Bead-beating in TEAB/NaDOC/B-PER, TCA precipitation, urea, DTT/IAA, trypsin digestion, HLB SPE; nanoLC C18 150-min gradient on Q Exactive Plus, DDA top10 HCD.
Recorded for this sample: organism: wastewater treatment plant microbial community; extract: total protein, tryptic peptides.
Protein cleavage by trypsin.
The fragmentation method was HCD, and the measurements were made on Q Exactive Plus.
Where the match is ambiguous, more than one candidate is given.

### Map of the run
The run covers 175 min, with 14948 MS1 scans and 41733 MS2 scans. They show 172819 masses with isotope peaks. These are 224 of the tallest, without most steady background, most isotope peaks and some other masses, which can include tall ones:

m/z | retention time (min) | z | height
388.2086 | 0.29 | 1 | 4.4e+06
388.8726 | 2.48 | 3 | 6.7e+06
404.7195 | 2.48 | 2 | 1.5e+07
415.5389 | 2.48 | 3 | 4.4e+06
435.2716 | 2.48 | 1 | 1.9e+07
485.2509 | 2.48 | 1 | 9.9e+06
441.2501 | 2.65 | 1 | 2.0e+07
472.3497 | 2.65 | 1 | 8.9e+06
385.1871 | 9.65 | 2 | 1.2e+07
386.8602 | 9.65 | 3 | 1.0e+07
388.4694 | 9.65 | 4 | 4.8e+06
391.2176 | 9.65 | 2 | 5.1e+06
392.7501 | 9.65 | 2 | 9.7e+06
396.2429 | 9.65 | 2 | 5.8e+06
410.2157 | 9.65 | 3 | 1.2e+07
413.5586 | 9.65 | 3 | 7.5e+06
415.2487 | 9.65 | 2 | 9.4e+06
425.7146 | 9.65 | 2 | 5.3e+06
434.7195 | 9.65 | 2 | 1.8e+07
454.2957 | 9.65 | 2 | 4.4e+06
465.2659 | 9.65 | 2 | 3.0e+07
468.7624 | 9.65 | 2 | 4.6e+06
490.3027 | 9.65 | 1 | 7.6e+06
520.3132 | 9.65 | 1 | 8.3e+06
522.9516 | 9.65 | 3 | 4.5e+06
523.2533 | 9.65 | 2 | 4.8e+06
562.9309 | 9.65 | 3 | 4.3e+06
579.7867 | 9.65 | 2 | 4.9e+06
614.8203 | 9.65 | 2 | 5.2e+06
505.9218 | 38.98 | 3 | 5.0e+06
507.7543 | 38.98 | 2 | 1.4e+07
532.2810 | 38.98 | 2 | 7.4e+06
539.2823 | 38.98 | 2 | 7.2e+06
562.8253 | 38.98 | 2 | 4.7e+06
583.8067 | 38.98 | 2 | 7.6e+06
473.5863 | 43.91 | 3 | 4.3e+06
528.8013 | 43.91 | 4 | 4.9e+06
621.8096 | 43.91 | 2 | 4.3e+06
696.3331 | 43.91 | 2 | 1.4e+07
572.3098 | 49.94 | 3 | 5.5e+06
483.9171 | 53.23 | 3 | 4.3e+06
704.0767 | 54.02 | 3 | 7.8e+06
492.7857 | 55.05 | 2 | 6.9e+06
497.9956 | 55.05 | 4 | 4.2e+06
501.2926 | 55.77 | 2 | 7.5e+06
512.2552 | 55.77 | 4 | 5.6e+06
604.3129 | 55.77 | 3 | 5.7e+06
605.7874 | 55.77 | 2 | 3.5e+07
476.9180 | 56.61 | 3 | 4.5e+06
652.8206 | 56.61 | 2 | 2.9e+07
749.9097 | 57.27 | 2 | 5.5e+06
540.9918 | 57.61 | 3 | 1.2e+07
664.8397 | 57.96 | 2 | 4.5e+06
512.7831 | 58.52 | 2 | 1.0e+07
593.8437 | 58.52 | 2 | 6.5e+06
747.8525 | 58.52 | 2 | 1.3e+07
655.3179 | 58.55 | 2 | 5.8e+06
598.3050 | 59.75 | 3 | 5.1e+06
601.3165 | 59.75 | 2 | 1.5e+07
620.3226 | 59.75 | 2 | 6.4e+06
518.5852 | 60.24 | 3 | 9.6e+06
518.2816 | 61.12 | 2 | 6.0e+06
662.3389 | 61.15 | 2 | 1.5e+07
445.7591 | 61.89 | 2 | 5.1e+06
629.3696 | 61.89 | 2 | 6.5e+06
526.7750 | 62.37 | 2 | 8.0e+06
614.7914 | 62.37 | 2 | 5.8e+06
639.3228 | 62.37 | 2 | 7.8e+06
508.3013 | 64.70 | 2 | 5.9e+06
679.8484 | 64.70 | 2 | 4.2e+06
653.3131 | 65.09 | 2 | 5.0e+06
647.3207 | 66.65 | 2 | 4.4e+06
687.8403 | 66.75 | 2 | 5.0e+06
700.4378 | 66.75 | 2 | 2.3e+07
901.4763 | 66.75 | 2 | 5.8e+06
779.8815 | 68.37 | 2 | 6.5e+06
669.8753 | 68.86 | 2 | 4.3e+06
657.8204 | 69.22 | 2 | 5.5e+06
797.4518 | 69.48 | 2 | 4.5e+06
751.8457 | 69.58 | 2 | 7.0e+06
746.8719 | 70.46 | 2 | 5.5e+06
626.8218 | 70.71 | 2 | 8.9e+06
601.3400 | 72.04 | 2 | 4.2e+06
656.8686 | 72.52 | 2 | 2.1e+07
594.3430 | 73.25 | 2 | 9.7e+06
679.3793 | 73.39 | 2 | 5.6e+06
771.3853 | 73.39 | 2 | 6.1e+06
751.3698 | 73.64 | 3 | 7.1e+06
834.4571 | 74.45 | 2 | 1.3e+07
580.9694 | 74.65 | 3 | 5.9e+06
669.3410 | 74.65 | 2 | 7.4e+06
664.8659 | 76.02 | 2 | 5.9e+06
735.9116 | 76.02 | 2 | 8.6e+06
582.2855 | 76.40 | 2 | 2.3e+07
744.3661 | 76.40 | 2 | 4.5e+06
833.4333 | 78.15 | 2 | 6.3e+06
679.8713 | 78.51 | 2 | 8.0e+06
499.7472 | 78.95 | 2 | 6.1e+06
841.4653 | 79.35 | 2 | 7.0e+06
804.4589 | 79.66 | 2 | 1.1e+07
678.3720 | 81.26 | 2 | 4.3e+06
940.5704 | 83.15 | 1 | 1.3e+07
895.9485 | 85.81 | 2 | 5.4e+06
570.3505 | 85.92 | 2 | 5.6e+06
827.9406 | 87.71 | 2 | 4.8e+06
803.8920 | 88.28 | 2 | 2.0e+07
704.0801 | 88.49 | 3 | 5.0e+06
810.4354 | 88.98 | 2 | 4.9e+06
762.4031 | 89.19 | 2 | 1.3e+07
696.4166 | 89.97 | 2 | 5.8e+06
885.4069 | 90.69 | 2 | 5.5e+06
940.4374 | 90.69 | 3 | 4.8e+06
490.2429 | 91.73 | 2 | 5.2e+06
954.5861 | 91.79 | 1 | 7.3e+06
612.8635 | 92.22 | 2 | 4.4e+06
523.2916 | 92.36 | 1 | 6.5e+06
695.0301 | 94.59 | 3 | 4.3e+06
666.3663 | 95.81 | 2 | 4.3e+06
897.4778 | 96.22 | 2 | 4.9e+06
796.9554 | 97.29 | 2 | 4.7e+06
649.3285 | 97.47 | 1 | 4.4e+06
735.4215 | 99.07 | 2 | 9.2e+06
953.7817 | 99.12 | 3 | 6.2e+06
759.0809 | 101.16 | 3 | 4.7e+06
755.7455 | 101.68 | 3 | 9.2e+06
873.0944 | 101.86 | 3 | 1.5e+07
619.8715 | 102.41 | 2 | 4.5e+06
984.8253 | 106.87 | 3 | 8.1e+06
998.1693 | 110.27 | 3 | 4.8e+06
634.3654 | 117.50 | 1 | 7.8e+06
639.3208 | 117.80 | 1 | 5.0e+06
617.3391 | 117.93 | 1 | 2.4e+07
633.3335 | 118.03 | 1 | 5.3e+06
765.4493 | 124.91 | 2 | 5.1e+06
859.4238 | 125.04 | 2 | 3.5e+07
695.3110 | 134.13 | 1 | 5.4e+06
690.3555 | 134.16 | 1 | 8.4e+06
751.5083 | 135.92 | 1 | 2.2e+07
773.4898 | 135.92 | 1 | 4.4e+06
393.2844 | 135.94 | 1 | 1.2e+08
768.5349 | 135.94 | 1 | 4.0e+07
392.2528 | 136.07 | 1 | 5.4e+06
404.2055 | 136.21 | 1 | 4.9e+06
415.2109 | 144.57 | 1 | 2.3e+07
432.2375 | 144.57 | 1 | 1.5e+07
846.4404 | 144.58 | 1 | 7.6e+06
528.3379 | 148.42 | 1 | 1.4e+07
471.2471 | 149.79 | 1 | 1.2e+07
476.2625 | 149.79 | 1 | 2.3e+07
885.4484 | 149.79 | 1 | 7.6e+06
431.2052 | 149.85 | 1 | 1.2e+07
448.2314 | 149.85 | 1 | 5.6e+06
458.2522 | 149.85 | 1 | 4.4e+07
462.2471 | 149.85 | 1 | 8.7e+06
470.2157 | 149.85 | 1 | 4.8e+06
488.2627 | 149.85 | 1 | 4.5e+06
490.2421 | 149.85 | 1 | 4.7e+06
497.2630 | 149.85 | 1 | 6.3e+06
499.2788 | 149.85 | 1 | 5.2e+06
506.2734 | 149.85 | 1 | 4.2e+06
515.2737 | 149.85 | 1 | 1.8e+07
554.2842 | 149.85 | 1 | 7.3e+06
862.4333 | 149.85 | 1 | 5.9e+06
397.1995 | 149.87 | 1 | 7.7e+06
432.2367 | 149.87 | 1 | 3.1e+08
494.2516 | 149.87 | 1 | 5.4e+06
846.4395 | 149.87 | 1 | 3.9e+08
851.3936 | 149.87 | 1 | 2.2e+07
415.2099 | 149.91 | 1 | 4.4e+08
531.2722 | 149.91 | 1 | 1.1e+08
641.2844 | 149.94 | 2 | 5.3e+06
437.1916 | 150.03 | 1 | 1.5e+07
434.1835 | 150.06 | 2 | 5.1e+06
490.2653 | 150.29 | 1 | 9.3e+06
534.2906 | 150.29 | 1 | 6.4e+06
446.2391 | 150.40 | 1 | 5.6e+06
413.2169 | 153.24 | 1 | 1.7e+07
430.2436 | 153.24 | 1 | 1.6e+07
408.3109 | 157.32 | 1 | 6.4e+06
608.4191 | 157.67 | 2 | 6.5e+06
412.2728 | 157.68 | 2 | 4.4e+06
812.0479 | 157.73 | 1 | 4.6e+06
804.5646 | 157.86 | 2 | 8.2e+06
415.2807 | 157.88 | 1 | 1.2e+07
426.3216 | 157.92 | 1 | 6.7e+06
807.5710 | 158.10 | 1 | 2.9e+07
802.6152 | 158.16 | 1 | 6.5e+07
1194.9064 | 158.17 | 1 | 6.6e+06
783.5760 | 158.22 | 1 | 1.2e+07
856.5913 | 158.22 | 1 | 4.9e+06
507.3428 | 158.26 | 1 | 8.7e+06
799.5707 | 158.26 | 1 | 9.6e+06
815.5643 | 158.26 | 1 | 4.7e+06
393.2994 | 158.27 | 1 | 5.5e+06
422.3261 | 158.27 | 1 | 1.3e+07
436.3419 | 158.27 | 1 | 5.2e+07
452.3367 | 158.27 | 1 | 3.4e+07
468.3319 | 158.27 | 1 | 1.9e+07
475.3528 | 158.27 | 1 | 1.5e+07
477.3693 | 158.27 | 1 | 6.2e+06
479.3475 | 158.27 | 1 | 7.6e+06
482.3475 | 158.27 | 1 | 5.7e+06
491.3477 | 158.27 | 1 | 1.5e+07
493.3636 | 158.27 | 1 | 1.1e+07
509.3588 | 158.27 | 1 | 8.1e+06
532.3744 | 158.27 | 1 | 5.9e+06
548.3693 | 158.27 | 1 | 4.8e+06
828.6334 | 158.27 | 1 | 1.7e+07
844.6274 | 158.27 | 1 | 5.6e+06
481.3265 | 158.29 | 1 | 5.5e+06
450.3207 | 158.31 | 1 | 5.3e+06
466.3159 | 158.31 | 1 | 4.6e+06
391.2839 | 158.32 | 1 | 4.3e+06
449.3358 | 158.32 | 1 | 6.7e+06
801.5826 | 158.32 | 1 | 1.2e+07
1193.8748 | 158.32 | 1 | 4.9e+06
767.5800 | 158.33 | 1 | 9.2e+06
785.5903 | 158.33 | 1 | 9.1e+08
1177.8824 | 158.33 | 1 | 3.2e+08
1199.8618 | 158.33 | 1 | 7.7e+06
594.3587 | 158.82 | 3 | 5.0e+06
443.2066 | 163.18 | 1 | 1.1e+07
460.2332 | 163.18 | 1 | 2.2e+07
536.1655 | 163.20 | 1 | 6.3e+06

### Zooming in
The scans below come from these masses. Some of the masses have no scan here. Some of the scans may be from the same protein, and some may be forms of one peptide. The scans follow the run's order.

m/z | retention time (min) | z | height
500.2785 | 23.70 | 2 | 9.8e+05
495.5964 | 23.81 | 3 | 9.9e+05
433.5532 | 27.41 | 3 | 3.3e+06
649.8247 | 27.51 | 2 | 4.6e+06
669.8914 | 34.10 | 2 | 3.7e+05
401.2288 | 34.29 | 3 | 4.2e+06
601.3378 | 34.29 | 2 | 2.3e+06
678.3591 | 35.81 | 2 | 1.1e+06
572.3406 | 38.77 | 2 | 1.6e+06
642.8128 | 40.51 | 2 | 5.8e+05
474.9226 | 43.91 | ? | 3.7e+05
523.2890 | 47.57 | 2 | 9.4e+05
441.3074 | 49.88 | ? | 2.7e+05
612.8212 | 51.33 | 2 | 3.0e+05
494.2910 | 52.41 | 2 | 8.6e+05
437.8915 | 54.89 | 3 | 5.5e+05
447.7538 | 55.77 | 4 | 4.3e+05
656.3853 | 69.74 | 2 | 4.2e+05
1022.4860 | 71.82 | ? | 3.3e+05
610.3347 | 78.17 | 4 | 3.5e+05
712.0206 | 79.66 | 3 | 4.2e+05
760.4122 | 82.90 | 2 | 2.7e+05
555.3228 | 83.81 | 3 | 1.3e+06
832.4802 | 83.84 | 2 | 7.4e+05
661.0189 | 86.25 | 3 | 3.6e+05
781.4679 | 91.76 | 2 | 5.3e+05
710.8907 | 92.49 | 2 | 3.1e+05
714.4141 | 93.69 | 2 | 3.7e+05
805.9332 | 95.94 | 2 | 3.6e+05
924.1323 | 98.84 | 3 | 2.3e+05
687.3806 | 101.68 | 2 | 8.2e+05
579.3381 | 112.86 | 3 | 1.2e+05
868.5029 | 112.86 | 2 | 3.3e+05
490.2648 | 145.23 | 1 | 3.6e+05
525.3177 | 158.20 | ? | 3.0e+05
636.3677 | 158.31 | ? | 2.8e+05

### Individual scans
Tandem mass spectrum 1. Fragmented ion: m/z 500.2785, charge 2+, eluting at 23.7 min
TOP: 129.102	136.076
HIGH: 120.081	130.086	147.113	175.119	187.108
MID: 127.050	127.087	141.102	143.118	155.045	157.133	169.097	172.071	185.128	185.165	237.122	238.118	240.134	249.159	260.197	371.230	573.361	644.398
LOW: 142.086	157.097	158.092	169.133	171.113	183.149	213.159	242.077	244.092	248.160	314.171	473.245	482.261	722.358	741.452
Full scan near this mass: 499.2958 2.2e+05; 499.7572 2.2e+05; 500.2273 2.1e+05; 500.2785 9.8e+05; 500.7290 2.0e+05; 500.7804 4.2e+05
Peak labels:
* 147.113 = y(1) +K
* 260.197 = y(2) +L
* 573.361 = y(5) +AIE
* 644.398 = y(6) +A
* 741.452 = y(7) +P
* 371.230 = y(7)++
* 172.071 = b(2) +GN
* 129.102 = y(1)-H2O
* 130.086 = y(1)-NH3
* 155.045 = b(2)-NH3
* 242.077 = b(3)-NH3
* 240.134 = PAA internal
* 314.171 = AIE internal
* 482.261 = PAAIE internal
Match: GNSPAAIELK - 99%

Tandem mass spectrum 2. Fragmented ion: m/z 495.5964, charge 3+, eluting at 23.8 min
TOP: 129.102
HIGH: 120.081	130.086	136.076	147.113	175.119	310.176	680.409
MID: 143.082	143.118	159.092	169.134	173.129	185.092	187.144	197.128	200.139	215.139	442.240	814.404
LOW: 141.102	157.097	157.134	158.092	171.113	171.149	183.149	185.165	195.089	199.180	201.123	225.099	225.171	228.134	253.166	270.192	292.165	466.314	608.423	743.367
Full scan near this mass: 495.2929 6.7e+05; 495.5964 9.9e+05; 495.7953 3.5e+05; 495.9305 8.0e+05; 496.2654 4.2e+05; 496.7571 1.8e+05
Peak labels:
* 147.113 = y(1) +K
* 442.240 = y(4) +HSA
* 743.367 = y(7) +SVD
* 814.404 = y(8) +A
* 143.082 = b(2) +AA
* 129.102 = y(1)-H2O
* 130.086 = y(1)-NH3
* 200.139 = y(2)-H2O
* 201.123 = y(2)-NH3
* 228.134 = GGI internal
Match: AAGGITTVASVDHSAK - 90%

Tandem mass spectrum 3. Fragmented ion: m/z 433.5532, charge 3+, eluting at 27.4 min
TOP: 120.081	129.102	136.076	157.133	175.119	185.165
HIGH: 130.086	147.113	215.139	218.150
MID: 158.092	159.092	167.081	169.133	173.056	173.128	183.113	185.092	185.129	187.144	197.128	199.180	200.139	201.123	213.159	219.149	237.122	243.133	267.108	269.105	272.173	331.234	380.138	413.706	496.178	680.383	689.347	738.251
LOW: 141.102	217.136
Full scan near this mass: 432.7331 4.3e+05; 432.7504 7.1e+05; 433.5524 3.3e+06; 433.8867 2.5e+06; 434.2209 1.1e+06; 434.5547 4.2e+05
Peak labels:
* 147.113 = y(1) +K
* 218.150 = y(2) +A
* 331.234 = y(3) +L
* 689.347 = y(6) +END
* 413.706 = y(7)++ +H
* 213.159 = b(2) +VL
* 129.102 = y(1)-H2O
* 130.086 = y(1)-NH3
* 200.139 = y(2)-H2O
* 201.123 = y(2)-NH3
* 185.165 = a(2)
* 496.178 = HEND internal
Match: VLEMHENDLAK - 99%

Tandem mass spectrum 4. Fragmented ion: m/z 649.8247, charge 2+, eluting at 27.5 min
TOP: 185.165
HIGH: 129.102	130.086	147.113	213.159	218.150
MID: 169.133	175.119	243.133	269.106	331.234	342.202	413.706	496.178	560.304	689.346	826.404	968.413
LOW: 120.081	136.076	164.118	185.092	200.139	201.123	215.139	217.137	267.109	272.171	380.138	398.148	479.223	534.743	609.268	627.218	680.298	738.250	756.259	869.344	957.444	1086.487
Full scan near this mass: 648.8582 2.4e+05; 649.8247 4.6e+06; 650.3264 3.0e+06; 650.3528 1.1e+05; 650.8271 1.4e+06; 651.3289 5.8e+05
Same neutral mass as scan 3, in a different charge state and at about the same time. The peaks in common include that scan's b(2), y(1), y(2), y(3), y(6) and y(7)++.
Peak labels:
* 147.113 = y(1) +K
* 218.150 = y(2) +A
* 331.234 = y(3) +L
* 560.304 = y(5) +ND
* 689.346 = y(6) +E
* 826.404 = y(7) +H
* 413.706 = y(7)++
* 957.444 = y(8) +M
* 479.223 = y(8)++
* 1086.487 = y(9) +E
* 213.159 = b(2) +VL
* 342.202 = b(3) +E
* 968.413 = b(8)
* 129.102 = y(1)-H2O
* 130.086 = y(1)-NH3
* 200.139 = y(2)-H2O
* 201.123 = y(2)-NH3
* 534.743 = y(9)-H2O++
* 185.165 = a(2)
* 215.139 = LE-CO internal
* 243.133 = LE internal
* 267.109 = HE internal
* 269.106 = MH internal
* 380.138 = EMH-H2O internal
* 398.148 = EMH internal
* 496.178 = HEND internal
Match: VLEMHENDLAK - 99%

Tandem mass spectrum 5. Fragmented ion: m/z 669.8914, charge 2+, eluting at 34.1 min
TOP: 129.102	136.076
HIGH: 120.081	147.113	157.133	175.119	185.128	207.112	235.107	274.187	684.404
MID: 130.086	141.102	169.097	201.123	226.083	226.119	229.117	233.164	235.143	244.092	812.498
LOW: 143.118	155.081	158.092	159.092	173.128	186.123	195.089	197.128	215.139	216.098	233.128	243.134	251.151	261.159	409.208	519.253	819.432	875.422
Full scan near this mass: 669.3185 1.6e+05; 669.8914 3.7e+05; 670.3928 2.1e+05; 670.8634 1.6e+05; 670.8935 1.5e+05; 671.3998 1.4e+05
Peak labels:
* 175.119 = y(1) +R
* 274.187 = y(2) +V
* 684.404 = y(6)
* 812.498 = y(7) +K
* 185.128 = b(2) +AI
* 158.092 = y(1)-NH3
* 157.133 = a(2)
Match: AIENVKPALEVR - 90%

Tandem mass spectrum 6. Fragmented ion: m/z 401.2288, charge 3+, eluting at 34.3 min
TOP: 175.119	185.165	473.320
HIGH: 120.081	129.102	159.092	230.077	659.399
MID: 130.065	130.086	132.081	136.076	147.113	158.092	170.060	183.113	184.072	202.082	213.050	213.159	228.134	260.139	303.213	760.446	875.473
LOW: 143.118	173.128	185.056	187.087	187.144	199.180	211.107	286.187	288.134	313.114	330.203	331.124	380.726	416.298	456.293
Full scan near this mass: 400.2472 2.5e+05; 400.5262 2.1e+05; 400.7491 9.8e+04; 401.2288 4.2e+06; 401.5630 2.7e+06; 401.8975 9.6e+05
Peak labels:
* 175.119 = y(1) +R
* 303.213 = y(2) +K
* 416.298 = y(3) +I
* 473.320 = y(4) +G
* 659.399 = y(5) +W
* 330.203 = y(5)++
* 760.446 = y(6) +T
* 380.726 = y(6)++
* 875.473 = y(7) +D
* 213.159 = b(2) +VL
* 158.092 = y(1)-NH3
* 286.187 = y(2)-NH3
* 456.293 = y(4)-NH3
* 185.165 = a(2)
* 202.082 = ND-CO internal
* 228.134 = LN internal
* 230.077 = ND internal
* 260.139 = TW-CO internal
* 288.134 = TW internal
* 313.114 = NDT-H2O internal
* 331.124 = NDT internal
* 159.092 = Imm-W
Match: VLNDTWGIKR - 99%

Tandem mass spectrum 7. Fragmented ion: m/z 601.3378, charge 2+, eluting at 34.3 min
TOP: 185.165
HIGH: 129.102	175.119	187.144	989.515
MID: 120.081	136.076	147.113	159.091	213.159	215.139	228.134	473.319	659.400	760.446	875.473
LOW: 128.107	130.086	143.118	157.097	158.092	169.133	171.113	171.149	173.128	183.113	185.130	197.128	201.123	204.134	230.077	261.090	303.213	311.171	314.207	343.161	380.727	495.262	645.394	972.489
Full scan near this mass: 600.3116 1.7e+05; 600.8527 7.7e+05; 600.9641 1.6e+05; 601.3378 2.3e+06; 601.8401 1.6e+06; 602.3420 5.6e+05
Same neutral mass as scan 6, at another charge and at about the same time. Shared peaks include that scan's b(2), y(1), y(2), y(4), y(5), y(6), y(6)++ and y(7).
Peak labels:
* 175.119 = y(1) +R
* 303.213 = y(2) +K
* 473.319 = y(4) +GI
* 659.400 = y(5) +W
* 760.446 = y(6) +T
* 380.727 = y(6)++
* 875.473 = y(7) +D
* 989.515 = y(8) +N
* 495.262 = y(8)++
* 213.159 = b(2) +VL
* 158.092 = y(1)-NH3
* 972.489 = y(8)-NH3
* 185.165 = a(2)
* 143.118 = GI-CO internal
* 171.113 = GI internal
* 228.134 = LN internal
* 230.077 = ND internal
* 343.161 = LND internal
* 159.091 = Imm-W
Match: VLNDTWGIKR - 99%

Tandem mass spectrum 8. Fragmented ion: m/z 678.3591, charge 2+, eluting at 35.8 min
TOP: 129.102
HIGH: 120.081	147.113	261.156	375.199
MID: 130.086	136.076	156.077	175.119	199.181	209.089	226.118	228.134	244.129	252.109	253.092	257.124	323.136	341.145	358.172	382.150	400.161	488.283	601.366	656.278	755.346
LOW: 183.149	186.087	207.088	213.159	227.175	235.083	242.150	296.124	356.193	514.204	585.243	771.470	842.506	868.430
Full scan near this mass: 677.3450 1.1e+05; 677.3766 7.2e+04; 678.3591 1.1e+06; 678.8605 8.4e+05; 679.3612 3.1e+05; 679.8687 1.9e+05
Peak labels:
* 147.113 = y(1) +K
* 261.156 = y(2) +N
* 375.199 = y(3) +N
* 488.283 = y(4) +L
* 601.366 = y(5) +L
* 771.470 = y(7) +AV
* 842.506 = y(8) +A
* 400.161 = b(3) +FDH
* 514.204 = b(4) +N
* 585.243 = b(5) +A
* 656.278 = b(6) +A
* 755.346 = b(7) +V
* 868.430 = b(8) +L
* 129.102 = y(1)-H2O
* 130.086 = y(1)-NH3
* 244.129 = y(2)-NH3
* 358.172 = y(3)-NH3
* 382.150 = b(3)-H2O
* 186.087 = NA internal
* 199.181 = LL-CO internal
* 213.159 = VL internal
* 227.175 = LL internal
* 228.134 = LN internal
* 242.150 = AAV internal
* 252.109 = HN internal
* 253.092 = DH internal
* 257.124 = NAA internal
* 356.193 = NAAV internal
* 120.081 = Imm-F
Match: FDHNAAVLLNNK - 99%

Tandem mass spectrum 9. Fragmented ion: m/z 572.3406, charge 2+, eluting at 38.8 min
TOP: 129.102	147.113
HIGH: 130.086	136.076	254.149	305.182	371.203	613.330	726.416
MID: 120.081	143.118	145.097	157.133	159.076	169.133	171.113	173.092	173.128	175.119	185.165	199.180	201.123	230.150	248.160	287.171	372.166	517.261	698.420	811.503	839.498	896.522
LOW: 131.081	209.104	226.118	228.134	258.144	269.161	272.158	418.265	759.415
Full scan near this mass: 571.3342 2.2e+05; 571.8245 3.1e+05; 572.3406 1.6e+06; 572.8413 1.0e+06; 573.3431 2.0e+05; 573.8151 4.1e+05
Peak labels:
* 147.113 = y(1) +K
* 248.160 = y(2) +T
* 305.182 = y(3) +G
* 418.265 = y(4) +I
* 371.203 = b(3) +RVD
* 613.330 = b(5) +IE
* 726.416 = b(6) +L
* 839.498 = b(7) +I
* 896.522 = b(8) +G
* 129.102 = y(1)-H2O
* 130.086 = y(1)-NH3
* 230.150 = y(2)-H2O
* 287.171 = y(3)-H2O
* 698.420 = a(6)
* 811.503 = a(7)
* 131.081 = GT-CO internal
* 143.118 = IG-CO internal
* 159.076 = GT internal
* 171.113 = IG internal
* 254.149 = IGT-H2O internal
* 272.158 = IGT internal
Match: RVDIELIGTK - 99%

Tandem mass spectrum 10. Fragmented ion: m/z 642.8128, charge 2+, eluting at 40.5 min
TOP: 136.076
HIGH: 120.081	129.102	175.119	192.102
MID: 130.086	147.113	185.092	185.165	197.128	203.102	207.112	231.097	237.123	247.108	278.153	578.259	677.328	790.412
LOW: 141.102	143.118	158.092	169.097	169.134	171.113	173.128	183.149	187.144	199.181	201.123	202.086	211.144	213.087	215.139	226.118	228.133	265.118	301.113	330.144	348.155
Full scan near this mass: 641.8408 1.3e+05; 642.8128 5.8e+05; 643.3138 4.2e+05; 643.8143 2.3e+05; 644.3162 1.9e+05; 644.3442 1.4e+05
Peak labels:
* 147.113 = y(1) +K
* 278.153 = y(2) +M
* 677.328 = y(6)
* 790.412 = y(7) +I
* 265.118 = b(2) +YT
* 129.102 = y(1)-H2O
* 130.086 = y(1)-NH3
* 247.108 = b(2)-H2O
* 348.155 = b(3)-H2O
* 237.123 = a(2)
* 136.076 = Imm-Y
Match: YTTEIIGNDMK - 99%

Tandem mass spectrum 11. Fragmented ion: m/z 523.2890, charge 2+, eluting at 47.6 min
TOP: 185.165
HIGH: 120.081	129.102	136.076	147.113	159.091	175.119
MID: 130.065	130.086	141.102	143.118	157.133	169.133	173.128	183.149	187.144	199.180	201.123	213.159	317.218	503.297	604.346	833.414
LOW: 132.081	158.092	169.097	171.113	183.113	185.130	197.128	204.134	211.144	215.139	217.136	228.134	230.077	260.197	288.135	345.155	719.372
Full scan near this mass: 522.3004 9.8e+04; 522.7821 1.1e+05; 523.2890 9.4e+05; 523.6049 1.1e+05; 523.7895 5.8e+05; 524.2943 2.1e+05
Relative to scan 7, the neutral mass is about 156.10 Da lighter. Shared peaks include scan 7's b(2). Shifted by that mass: that scan's y(2) to 147.113 (y(1) here), y(4) to 317.218 (y(3) here), y(5) to 503.297 (y(4) here), y(6) to 604.346 (y(5) here), y(7) to 719.372 (y(6) here).
Peak labels:
* 147.113 = y(1) +K
* 260.197 = y(2) +I
* 317.218 = y(3) +G
* 503.297 = y(4) +W
* 604.346 = y(5) +T
* 719.372 = y(6) +D
* 833.414 = y(7) +N
* 213.159 = b(2) +VL
* 129.102 = y(1)-H2O
* 130.086 = y(1)-NH3
* 185.165 = a(2)
* 143.118 = GI-CO internal
* 171.113 = GI internal
* 228.134 = LN internal
* 230.077 = ND internal
* 288.135 = TW internal
* 345.155 = TWG internal
* 159.091 = Imm-W
Match: VLNDTWGIK - 99%

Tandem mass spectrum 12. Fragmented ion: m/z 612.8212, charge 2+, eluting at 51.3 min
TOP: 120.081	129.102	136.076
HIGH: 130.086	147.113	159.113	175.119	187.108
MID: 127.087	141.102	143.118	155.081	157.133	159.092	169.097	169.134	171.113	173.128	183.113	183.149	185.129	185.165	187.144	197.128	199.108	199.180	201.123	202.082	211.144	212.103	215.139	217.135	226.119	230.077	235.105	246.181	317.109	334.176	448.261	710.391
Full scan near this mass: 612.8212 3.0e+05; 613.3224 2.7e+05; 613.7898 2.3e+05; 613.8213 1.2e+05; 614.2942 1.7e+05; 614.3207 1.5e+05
Peak labels:
* 147.113 = y(1) +K
* 246.181 = y(2) +V
* 448.261 = y(4) +AM
* 710.391 = y(6) +VY
* 187.108 = b(2) +VS
* 129.102 = y(1)-H2O
* 130.086 = y(1)-NH3
* 169.097 = b(2)-H2O
* 159.113 = a(2)
* 317.109 = SND internal
* 334.176 = VYA internal
* 136.076 = Imm-Y
Match: VSNDVVYAMVK - 99%

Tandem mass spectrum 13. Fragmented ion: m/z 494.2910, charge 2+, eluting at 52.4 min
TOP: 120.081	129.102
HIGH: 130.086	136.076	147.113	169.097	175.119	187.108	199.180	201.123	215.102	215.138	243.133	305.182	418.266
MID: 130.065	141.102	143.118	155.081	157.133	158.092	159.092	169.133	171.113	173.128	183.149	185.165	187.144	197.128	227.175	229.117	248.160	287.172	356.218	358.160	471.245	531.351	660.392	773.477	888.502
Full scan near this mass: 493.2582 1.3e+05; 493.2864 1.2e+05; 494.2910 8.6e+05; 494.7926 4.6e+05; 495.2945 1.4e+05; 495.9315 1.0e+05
Compared with scan 9, the neutral mass is about 156.10 Da lighter. Shared peaks include that scan's y(1), y(2), y(3) and y(4). Shifted by that mass: that scan's b(3) to 215.102 (b(2) here).
Peak labels:
* 147.113 = y(1) +K
* 248.160 = y(2) +T
* 305.182 = y(3) +G
* 418.266 = y(4) +I
* 531.351 = y(5) +L
* 660.392 = y(6) +E
* 773.477 = y(7) +I
* 888.502 = y(8) +D
* 215.102 = b(2) +VD
* 129.102 = y(1)-H2O
* 130.086 = y(1)-NH3
* 287.172 = y(3)-H2O
* 201.123 = y(4)-NH3++
* 187.108 = a(2)
* 356.218 = IEL internal
* 358.160 = DIE internal
* 471.245 = DIEL internal
Match: VDIELIGTK - 99%

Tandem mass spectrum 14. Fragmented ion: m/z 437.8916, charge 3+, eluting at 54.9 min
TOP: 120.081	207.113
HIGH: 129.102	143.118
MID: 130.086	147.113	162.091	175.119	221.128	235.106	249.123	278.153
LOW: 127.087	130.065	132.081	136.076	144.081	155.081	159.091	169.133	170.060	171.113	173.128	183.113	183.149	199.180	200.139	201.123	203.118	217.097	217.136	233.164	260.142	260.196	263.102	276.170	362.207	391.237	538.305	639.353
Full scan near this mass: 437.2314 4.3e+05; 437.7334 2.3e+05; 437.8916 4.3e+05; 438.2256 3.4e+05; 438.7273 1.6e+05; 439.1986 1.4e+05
Peak labels:
* 147.113 = y(1) +K
* 171.113 = b(2) +AV
* 129.102 = y(1)-H2O
* 130.086 = y(1)-NH3
* 143.118 = a(2)
* 120.081 = Imm-F
Match: AVFDNLDDFKK - 60%

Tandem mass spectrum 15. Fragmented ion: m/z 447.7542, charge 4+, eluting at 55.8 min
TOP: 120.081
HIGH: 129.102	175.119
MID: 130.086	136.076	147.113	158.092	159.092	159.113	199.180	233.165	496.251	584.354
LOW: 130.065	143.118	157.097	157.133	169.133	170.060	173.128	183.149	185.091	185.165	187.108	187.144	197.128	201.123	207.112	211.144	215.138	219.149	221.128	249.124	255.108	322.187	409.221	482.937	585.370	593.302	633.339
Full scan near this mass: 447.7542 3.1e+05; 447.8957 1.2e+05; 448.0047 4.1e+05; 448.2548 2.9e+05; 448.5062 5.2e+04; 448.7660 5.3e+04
Peak labels:
* 175.119 = y(1) +R
* 322.187 = y(2) +F
* 409.221 = y(3) +S
* 496.251 = y(4) +S
* 593.302 = y(5) +P
* 482.937 = y(12)+++
* 158.092 = y(1)-NH3
* 199.180 = a(2)
* 157.097 = PS-CO internal
* 183.149 = PL-CO internal
* 185.091 = PS internal
* 211.144 = PL internal
* 120.081 = Imm-F
Match: LIDRPLRPSFPSSFR - 90%

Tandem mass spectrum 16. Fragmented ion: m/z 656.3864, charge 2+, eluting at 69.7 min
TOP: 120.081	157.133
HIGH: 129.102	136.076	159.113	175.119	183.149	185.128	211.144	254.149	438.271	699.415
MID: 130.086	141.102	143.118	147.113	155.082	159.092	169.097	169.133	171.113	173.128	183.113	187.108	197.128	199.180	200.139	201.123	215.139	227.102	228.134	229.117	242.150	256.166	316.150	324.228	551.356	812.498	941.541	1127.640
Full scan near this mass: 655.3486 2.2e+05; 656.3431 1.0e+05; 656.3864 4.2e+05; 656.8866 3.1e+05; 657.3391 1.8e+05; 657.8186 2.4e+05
Peak labels:
* 175.119 = y(1) +R
* 699.415 = y(6)
* 812.498 = y(7) +L
* 941.541 = y(8) +E
* 1127.640 = y(10) +SV
* 185.128 = b(2) +AI
* 254.149 = b(3)-H2O
* 157.133 = a(2)
* 316.150 = SVE internal
Match: AISVELPNTIVR - 90%

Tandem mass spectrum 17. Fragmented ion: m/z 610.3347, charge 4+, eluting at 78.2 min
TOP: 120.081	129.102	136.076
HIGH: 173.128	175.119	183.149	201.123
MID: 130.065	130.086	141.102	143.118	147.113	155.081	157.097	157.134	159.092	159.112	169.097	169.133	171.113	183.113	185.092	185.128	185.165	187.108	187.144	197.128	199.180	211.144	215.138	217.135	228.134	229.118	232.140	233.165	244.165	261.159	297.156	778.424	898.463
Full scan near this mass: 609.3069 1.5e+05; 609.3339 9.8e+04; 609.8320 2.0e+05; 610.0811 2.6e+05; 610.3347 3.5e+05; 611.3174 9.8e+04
Peak labels:
* 175.119 = y(1) +R
* 778.424 = y(7)
* 229.118 = b(2) +DL
* 898.463 = b(8)
* 201.123 = a(2)
* 120.081 = Imm-F
Match: DLRPLSSEVGVVPTAHGTGLFQR with an M+2 precursor - 35%

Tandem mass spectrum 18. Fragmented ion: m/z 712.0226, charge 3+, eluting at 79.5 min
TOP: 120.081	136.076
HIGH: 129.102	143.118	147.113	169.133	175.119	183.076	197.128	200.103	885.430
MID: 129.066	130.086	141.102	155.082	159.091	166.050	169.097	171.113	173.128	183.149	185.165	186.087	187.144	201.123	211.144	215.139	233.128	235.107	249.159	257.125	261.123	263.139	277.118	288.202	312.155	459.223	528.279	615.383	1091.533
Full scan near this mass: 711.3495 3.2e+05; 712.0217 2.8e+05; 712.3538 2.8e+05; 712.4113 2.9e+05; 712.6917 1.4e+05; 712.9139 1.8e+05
Peak labels:
* 147.113 = y(1) +K
* 615.383 = y(6)
* 528.279 = b(4)
* 885.430 = b(7) +LED
* 129.102 = y(1)-H2O
* 130.086 = y(1)-NH3
* 257.125 = GAQ internal
* 136.076 = Imm-Y
Match: REIELEDPYENMGAQLVK - 60%

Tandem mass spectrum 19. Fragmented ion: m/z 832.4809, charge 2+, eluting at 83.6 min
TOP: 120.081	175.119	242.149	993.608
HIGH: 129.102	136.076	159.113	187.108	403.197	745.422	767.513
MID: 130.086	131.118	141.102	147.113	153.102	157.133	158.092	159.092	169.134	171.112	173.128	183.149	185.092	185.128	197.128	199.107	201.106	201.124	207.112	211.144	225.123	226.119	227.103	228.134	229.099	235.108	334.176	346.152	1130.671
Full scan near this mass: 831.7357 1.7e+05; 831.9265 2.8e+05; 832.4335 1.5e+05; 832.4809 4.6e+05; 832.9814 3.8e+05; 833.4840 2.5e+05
Peak labels:
* 175.119 = y(1) +R
* 767.513 = y(7)
* 993.608 = y(9) +PE
* 1130.671 = y(10) +H
* 187.108 = b(2) +SV
* 334.176 = b(3) +F
* 745.422 = b(14)++
* 158.092 = y(1)-NH3
* 403.197 = b(4)-H2O
* 159.113 = a(2)
* 157.133 = LA-CO internal
* 173.128 = SI-CO internal
* 183.149 = PL-CO internal
* 185.128 = LA internal
* 199.107 = PE-CO internal
* 201.124 = SI internal
* 207.112 = FS-CO internal
* 211.144 = PL internal
* 227.103 = PE internal
* 235.108 = FS internal
* 120.081 = Imm-F
Match: SVFSIHPEPLVVLAR - 90%

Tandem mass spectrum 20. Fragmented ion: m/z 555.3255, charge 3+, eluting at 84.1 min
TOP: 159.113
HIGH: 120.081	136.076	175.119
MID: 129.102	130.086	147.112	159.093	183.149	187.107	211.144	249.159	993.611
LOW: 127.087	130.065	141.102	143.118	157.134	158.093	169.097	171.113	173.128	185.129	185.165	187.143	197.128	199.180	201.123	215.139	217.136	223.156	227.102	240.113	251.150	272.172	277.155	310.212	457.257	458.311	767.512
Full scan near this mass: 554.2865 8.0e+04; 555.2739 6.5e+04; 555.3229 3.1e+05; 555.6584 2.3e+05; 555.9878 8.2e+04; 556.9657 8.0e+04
The same neutral mass as scan 19, at another charge and at about the same time. Recurring here: that scan's b(2), y(1), y(7) and y(9).
Peak labels:
* 175.119 = y(1) +R
* 458.311 = y(4) +VLA
* 767.512 = y(7) +PLV
* 993.611 = y(9) +PE
* 187.107 = b(2) +SV
* 158.093 = y(1)-NH3
* 169.097 = b(2)-H2O
* 159.113 = a(2)
* 157.134 = LA-CO internal
* 173.128 = SI-CO internal
* 183.149 = PL-CO internal
* 185.129 = LA internal
* 201.123 = SI internal
* 211.144 = PL internal
* 223.156 = IH-CO internal
* 227.102 = PE internal
* 251.150 = IH internal
* 310.212 = PLV internal
* 120.081 = Imm-F
Match: SVFSIHPEPLVVLAR - 90%

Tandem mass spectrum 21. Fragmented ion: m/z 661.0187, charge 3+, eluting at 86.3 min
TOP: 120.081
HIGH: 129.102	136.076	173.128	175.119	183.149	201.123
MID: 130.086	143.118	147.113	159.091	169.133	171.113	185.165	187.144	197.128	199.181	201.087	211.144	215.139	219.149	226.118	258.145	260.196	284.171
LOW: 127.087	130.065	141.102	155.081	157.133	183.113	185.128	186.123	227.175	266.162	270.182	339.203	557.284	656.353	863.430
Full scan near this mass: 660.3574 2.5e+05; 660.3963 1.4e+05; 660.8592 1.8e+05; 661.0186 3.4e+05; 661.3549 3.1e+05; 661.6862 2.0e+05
Peak labels:
* 147.113 = y(1) +K
* 284.171 = y(2) +H
* 557.284 = y(4) +SW
* 656.353 = y(5) +V
* 197.128 = b(2) +VP
* 129.102 = y(1)-H2O
* 130.086 = y(1)-NH3
* 266.162 = y(2)-H2O
* 169.133 = a(2)
* 159.091 = Imm-W
Match: VPQLSESVAEATLVSWHK - 90%

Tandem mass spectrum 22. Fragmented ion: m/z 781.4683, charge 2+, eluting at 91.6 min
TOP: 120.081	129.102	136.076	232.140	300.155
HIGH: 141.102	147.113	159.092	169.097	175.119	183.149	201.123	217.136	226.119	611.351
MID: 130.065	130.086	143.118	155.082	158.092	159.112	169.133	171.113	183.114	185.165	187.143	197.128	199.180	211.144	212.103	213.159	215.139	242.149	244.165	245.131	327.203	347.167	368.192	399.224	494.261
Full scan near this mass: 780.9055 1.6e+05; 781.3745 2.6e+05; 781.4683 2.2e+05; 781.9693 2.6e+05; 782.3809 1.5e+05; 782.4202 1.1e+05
Peak labels:
* 147.113 = y(1) +K
* 244.165 = y(2) +P
* 611.351 = y(7)
* 300.155 = b(3) +ADL
* 399.224 = b(4) +V
* 129.102 = y(1)-H2O
* 130.086 = y(1)-NH3
Match: ADLVIGGVLIPGAAAPK - 90%

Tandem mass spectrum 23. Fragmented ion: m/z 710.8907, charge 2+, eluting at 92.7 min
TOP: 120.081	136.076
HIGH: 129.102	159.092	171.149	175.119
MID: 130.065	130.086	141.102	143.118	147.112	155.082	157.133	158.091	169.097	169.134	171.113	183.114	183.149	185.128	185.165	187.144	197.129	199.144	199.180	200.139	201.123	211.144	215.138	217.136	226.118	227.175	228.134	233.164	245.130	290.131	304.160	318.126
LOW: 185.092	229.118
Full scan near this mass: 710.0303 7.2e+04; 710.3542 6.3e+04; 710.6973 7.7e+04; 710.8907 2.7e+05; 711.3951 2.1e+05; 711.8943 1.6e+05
Peak labels:
* 175.119 = y(1) +R
* 304.160 = y(2) +E
* 199.144 = b(2) +VV
* 158.091 = y(1)-NH3
* 171.149 = a(2)
* 136.076 = Imm-Y
Match: VVYDALTLIEER - 90%

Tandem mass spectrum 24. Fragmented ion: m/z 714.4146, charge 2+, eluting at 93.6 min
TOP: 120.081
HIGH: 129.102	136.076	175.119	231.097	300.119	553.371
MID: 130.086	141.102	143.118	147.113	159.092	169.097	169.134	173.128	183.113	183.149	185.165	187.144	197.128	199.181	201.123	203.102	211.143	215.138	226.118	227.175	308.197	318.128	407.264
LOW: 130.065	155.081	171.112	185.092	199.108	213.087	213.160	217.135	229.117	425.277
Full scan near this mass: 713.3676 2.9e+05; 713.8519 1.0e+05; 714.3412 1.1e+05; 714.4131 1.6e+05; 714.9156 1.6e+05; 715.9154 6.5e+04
Peak labels:
* 147.113 = y(1) +K
* 553.371 = y(5)
* 231.097 = b(2) +TE
* 318.128 = b(3) +S
* 129.102 = y(1)-H2O
* 130.086 = y(1)-NH3
* 213.087 = b(2)-H2O
* 300.119 = b(3)-H2O
* 203.102 = a(2)
* 308.197 = LPP internal
* 407.264 = PPIV internal
Match: TESILMSLPPIVK - 90%

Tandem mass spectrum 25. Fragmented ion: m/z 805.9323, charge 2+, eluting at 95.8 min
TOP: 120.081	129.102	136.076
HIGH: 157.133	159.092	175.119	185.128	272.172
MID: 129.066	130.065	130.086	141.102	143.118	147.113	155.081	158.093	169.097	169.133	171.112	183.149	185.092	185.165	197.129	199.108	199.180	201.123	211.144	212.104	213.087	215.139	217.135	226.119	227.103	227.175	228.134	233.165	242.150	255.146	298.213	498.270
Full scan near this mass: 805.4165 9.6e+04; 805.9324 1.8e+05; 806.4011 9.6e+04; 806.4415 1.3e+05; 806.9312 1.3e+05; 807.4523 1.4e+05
Peak labels:
* 175.119 = y(1) +R
* 272.172 = y(2) +P
* 498.270 = y(4) +PE
* 185.128 = b(2) +LA
* 298.213 = b(3) +I
* 158.093 = y(1)-NH3
* 255.146 = y(2)-NH3
* 157.133 = a(2)
Match: LAILDSMNAALPEPR - 90%

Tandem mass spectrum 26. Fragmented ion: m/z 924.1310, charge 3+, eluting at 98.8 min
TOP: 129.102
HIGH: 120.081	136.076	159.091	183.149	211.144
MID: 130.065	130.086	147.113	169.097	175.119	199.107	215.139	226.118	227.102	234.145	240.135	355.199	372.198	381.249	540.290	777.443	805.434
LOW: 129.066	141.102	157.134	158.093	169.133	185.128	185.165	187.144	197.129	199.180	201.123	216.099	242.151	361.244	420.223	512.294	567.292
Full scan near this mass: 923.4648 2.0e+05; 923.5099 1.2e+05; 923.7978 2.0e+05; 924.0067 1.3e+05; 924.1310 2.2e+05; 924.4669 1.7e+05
Peak labels:
* 147.113 = y(1) +K
* 234.145 = y(2) +S
* 420.223 = y(3) +W
* 567.292 = y(4) +F
* 216.099 = b(2) +TN
* 372.198 = b(3) +R
* 540.290 = b(5) +PA
* 805.434 = b(8) +PPA
* 129.102 = y(1)-H2O
* 130.086 = y(1)-NH3
* 512.294 = a(5)
* 355.199 = PEK internal
* 120.081 = Imm-F
* 136.076 = Imm-Y
* 159.091 = Imm-W
Match: TNRPAPPAPEKEGYAYFAQLFWSK with an M+2 precursor - 65%; TNRPAPPAPEKEGYAYFAQ(+0.98)LFWSK with an M+1 precursor - 25%
The extra dalton could be deamidation or an isotope peak.

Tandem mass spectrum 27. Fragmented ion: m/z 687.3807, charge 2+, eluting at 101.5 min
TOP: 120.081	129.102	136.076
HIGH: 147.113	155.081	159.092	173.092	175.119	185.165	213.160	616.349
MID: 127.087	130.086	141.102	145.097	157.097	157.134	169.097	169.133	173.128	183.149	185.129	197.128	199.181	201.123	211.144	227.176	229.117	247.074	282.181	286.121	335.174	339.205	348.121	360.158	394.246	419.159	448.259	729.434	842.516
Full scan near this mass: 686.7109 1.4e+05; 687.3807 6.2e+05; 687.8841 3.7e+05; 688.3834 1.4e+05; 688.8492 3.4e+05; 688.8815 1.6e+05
Peak labels:
* 147.113 = y(1) +K
* 335.174 = y(3) +GM
* 448.259 = y(4) +L
* 616.349 = y(6) +PA
* 729.434 = y(7) +L
* 842.516 = y(8) +L
* 173.092 = b(2) +AT
* 419.159 = b(4) +MD
* 129.102 = y(1)-H2O
* 130.086 = y(1)-NH3
* 155.081 = b(2)-H2O
* 286.121 = b(3)-H2O
* 145.097 = a(2)
* 282.181 = LPA internal
* 339.205 = PALG internal
* 348.121 = TMD internal
* 360.158 = MDI internal
Match: ATMDILLPALGMK - 99%

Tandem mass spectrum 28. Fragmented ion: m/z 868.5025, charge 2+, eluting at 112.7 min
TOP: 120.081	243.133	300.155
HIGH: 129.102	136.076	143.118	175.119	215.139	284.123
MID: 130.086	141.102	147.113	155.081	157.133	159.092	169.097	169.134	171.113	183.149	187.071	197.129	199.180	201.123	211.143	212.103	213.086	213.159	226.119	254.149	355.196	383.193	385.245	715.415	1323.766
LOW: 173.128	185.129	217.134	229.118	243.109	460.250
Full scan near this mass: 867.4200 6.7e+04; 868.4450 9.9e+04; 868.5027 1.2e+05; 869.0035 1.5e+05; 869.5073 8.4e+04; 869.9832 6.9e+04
Peak labels:
* 147.113 = y(1) +K
* 460.250 = y(4) +NQA
* 715.415 = y(7) +AAL
* 1323.766 = y(13)
* 243.133 = b(2) +IE
* 300.155 = b(3) +G
* 129.102 = y(1)-H2O
* 130.086 = y(1)-NH3
* 201.123 = y(2)-NH3
* 215.139 = a(2)
* 284.123 = PAD internal
* 383.193 = PADV internal
Match: IEGIPADVLIAALNQAK - 90%

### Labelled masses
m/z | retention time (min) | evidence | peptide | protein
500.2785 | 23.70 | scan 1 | GNSPAAIELK | Hydroxylamine oxidoreductase (A0A1H5YFG4)
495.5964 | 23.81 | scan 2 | AAGGITTVASVDHSAK | TRL-like protein family (A0ABM8QU16)
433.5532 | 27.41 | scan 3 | VLEMHENDLAK | Hydroxylamine oxidoreductase (A0A1H5YFG4)
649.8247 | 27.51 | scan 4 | VLEMHENDLAK | Hydroxylamine oxidoreductase (A0A1H5YFG4)
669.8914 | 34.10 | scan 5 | AIENVKPALEVR | rpsG
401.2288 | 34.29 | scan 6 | VLNDTWGIKR | Glyceraldehyde-3-phosphate dehydrogenase (A0A0F7KG00)
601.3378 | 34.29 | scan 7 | VLNDTWGIKR | Glyceraldehyde-3-phosphate dehydrogenase (A0A0F7KG00)
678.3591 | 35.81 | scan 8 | FDHNAAVLLNNK | rplN
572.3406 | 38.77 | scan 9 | RVDIELIGTK | OmpA family protein (A0ABX1U007)
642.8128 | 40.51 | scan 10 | YTTEIIGNDMK | ssb
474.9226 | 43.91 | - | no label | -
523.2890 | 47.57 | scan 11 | VLNDTWGIK | Glyceraldehyde-3-phosphate dehydrogenase (A0A0F7KG00)
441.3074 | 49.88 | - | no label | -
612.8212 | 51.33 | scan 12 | VSNDVVYAMVK | TAXI family TRAP transporter solute-binding subunit (A0ABX1TWU1)
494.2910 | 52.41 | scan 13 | VDIELIGTK | OmpA family protein (A0ABX1U007)
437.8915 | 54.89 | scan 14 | AVFDNLDDFKK (uncertain) | TAXI family TRAP transporter solute-binding subunit (A0ABX1TWU1), if the peptide is right
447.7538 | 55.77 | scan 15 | LIDRPLRPSFPSSFR | pnpA
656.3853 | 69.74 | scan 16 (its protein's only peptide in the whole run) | AISVELPNTIVR | efp (rests on one peptide)
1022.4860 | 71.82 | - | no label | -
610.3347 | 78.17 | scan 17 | DLRPLSSEVGVVPTAHGTGLFQR with an M+2 precursor (only a guess) | pnpA, if the peptide is right
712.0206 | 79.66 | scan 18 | REIELEDPYENMGAQLVK (uncertain) | groEL, if the peptide is right
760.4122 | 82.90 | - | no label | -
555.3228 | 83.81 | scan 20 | SVFSIHPEPLVVLAR | TAXI family TRAP transporter solute-binding subunit (A0ABX1TWU1)
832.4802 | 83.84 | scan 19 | SVFSIHPEPLVVLAR | TAXI family TRAP transporter solute-binding subunit (A0ABX1TWU1)
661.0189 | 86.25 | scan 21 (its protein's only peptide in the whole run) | VPQLSESVAEATLVSWHK | odhB (rests on one peptide)
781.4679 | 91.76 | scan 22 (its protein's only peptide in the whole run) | ADLVIGGVLIPGAAAPK | Alanine dehydrogenase (A0A5S4EP28) (rests on one peptide)
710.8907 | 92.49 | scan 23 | VVYDALTLIEER | rpsG
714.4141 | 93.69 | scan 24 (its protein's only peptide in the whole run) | TESILMSLPPIVK | hemF (rests on one peptide)
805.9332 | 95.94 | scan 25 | LAILDSMNAALPEPR | pnpA
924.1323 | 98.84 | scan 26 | TNRPAPPAPEKEGYAYFAQLFWSK with an M+2 precursor (uncertain) | Hydroxylamine oxidoreductase (A0A1H5YFG4)
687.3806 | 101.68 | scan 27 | ATMDILLPALGMK | TAXI family TRAP transporter solute-binding subunit (A0ABX1TWU1)
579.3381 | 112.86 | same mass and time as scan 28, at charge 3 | IEGIPADVLIAALNQAK | pnpA
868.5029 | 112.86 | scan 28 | IEGIPADVLIAALNQAK | pnpA
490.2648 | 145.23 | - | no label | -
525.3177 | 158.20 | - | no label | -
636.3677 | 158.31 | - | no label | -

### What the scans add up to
- Scans 1, 3, 4 and 26: 3 peptides of Hydroxylamine oxidoreductase (SAMN05216334_1554, A0A1H5YFG4, Nitrosomonas ureae). These scans cover residues 432-476 of its 570 residues.
- Scans 5 and 23: 2 peptides of Small ribosomal subunit protein uS7 (rpsG, R4YXW0, Candidatus Neomicrothrix). These scans cover residues 42-53 and 65-76 of its 156 residues.
- Scans 6, 7 and 11: 2 peptides of Glyceraldehyde-3-phosphate dehydrogenase (AAW31_12045, A0A0F7KG00, Nitrosomonas communis). These scans cover residues 162-171 of its 333 residues.
- Scans 9 and 13: 2 peptides of OmpA family protein (E4Q23_13225, A0ABX1U007, Candidatus Accumulibacter). These scans cover residues 213-222 of its 222 residues.
- Scans 12, 19, 20 and 27: 3 peptides of TAXI family TRAP transporter solute-binding subunit (E4Q23_13405, A0ABX1TWU1, Candidatus Accumulibacter). These scans cover residues 112-126, 153-165 and 264-274 of its 321 residues. Scan 14 may belong here too.
- Scans 15, 25 and 28: 3 peptides of Polyribonucleotide nucleotidyltransferase (pnpA, R4YZK4, Candidatus Neomicrothrix). These scans cover residues 106-120, 551-567 and 571-585 of its 854 residues. Scan 17 may belong here too.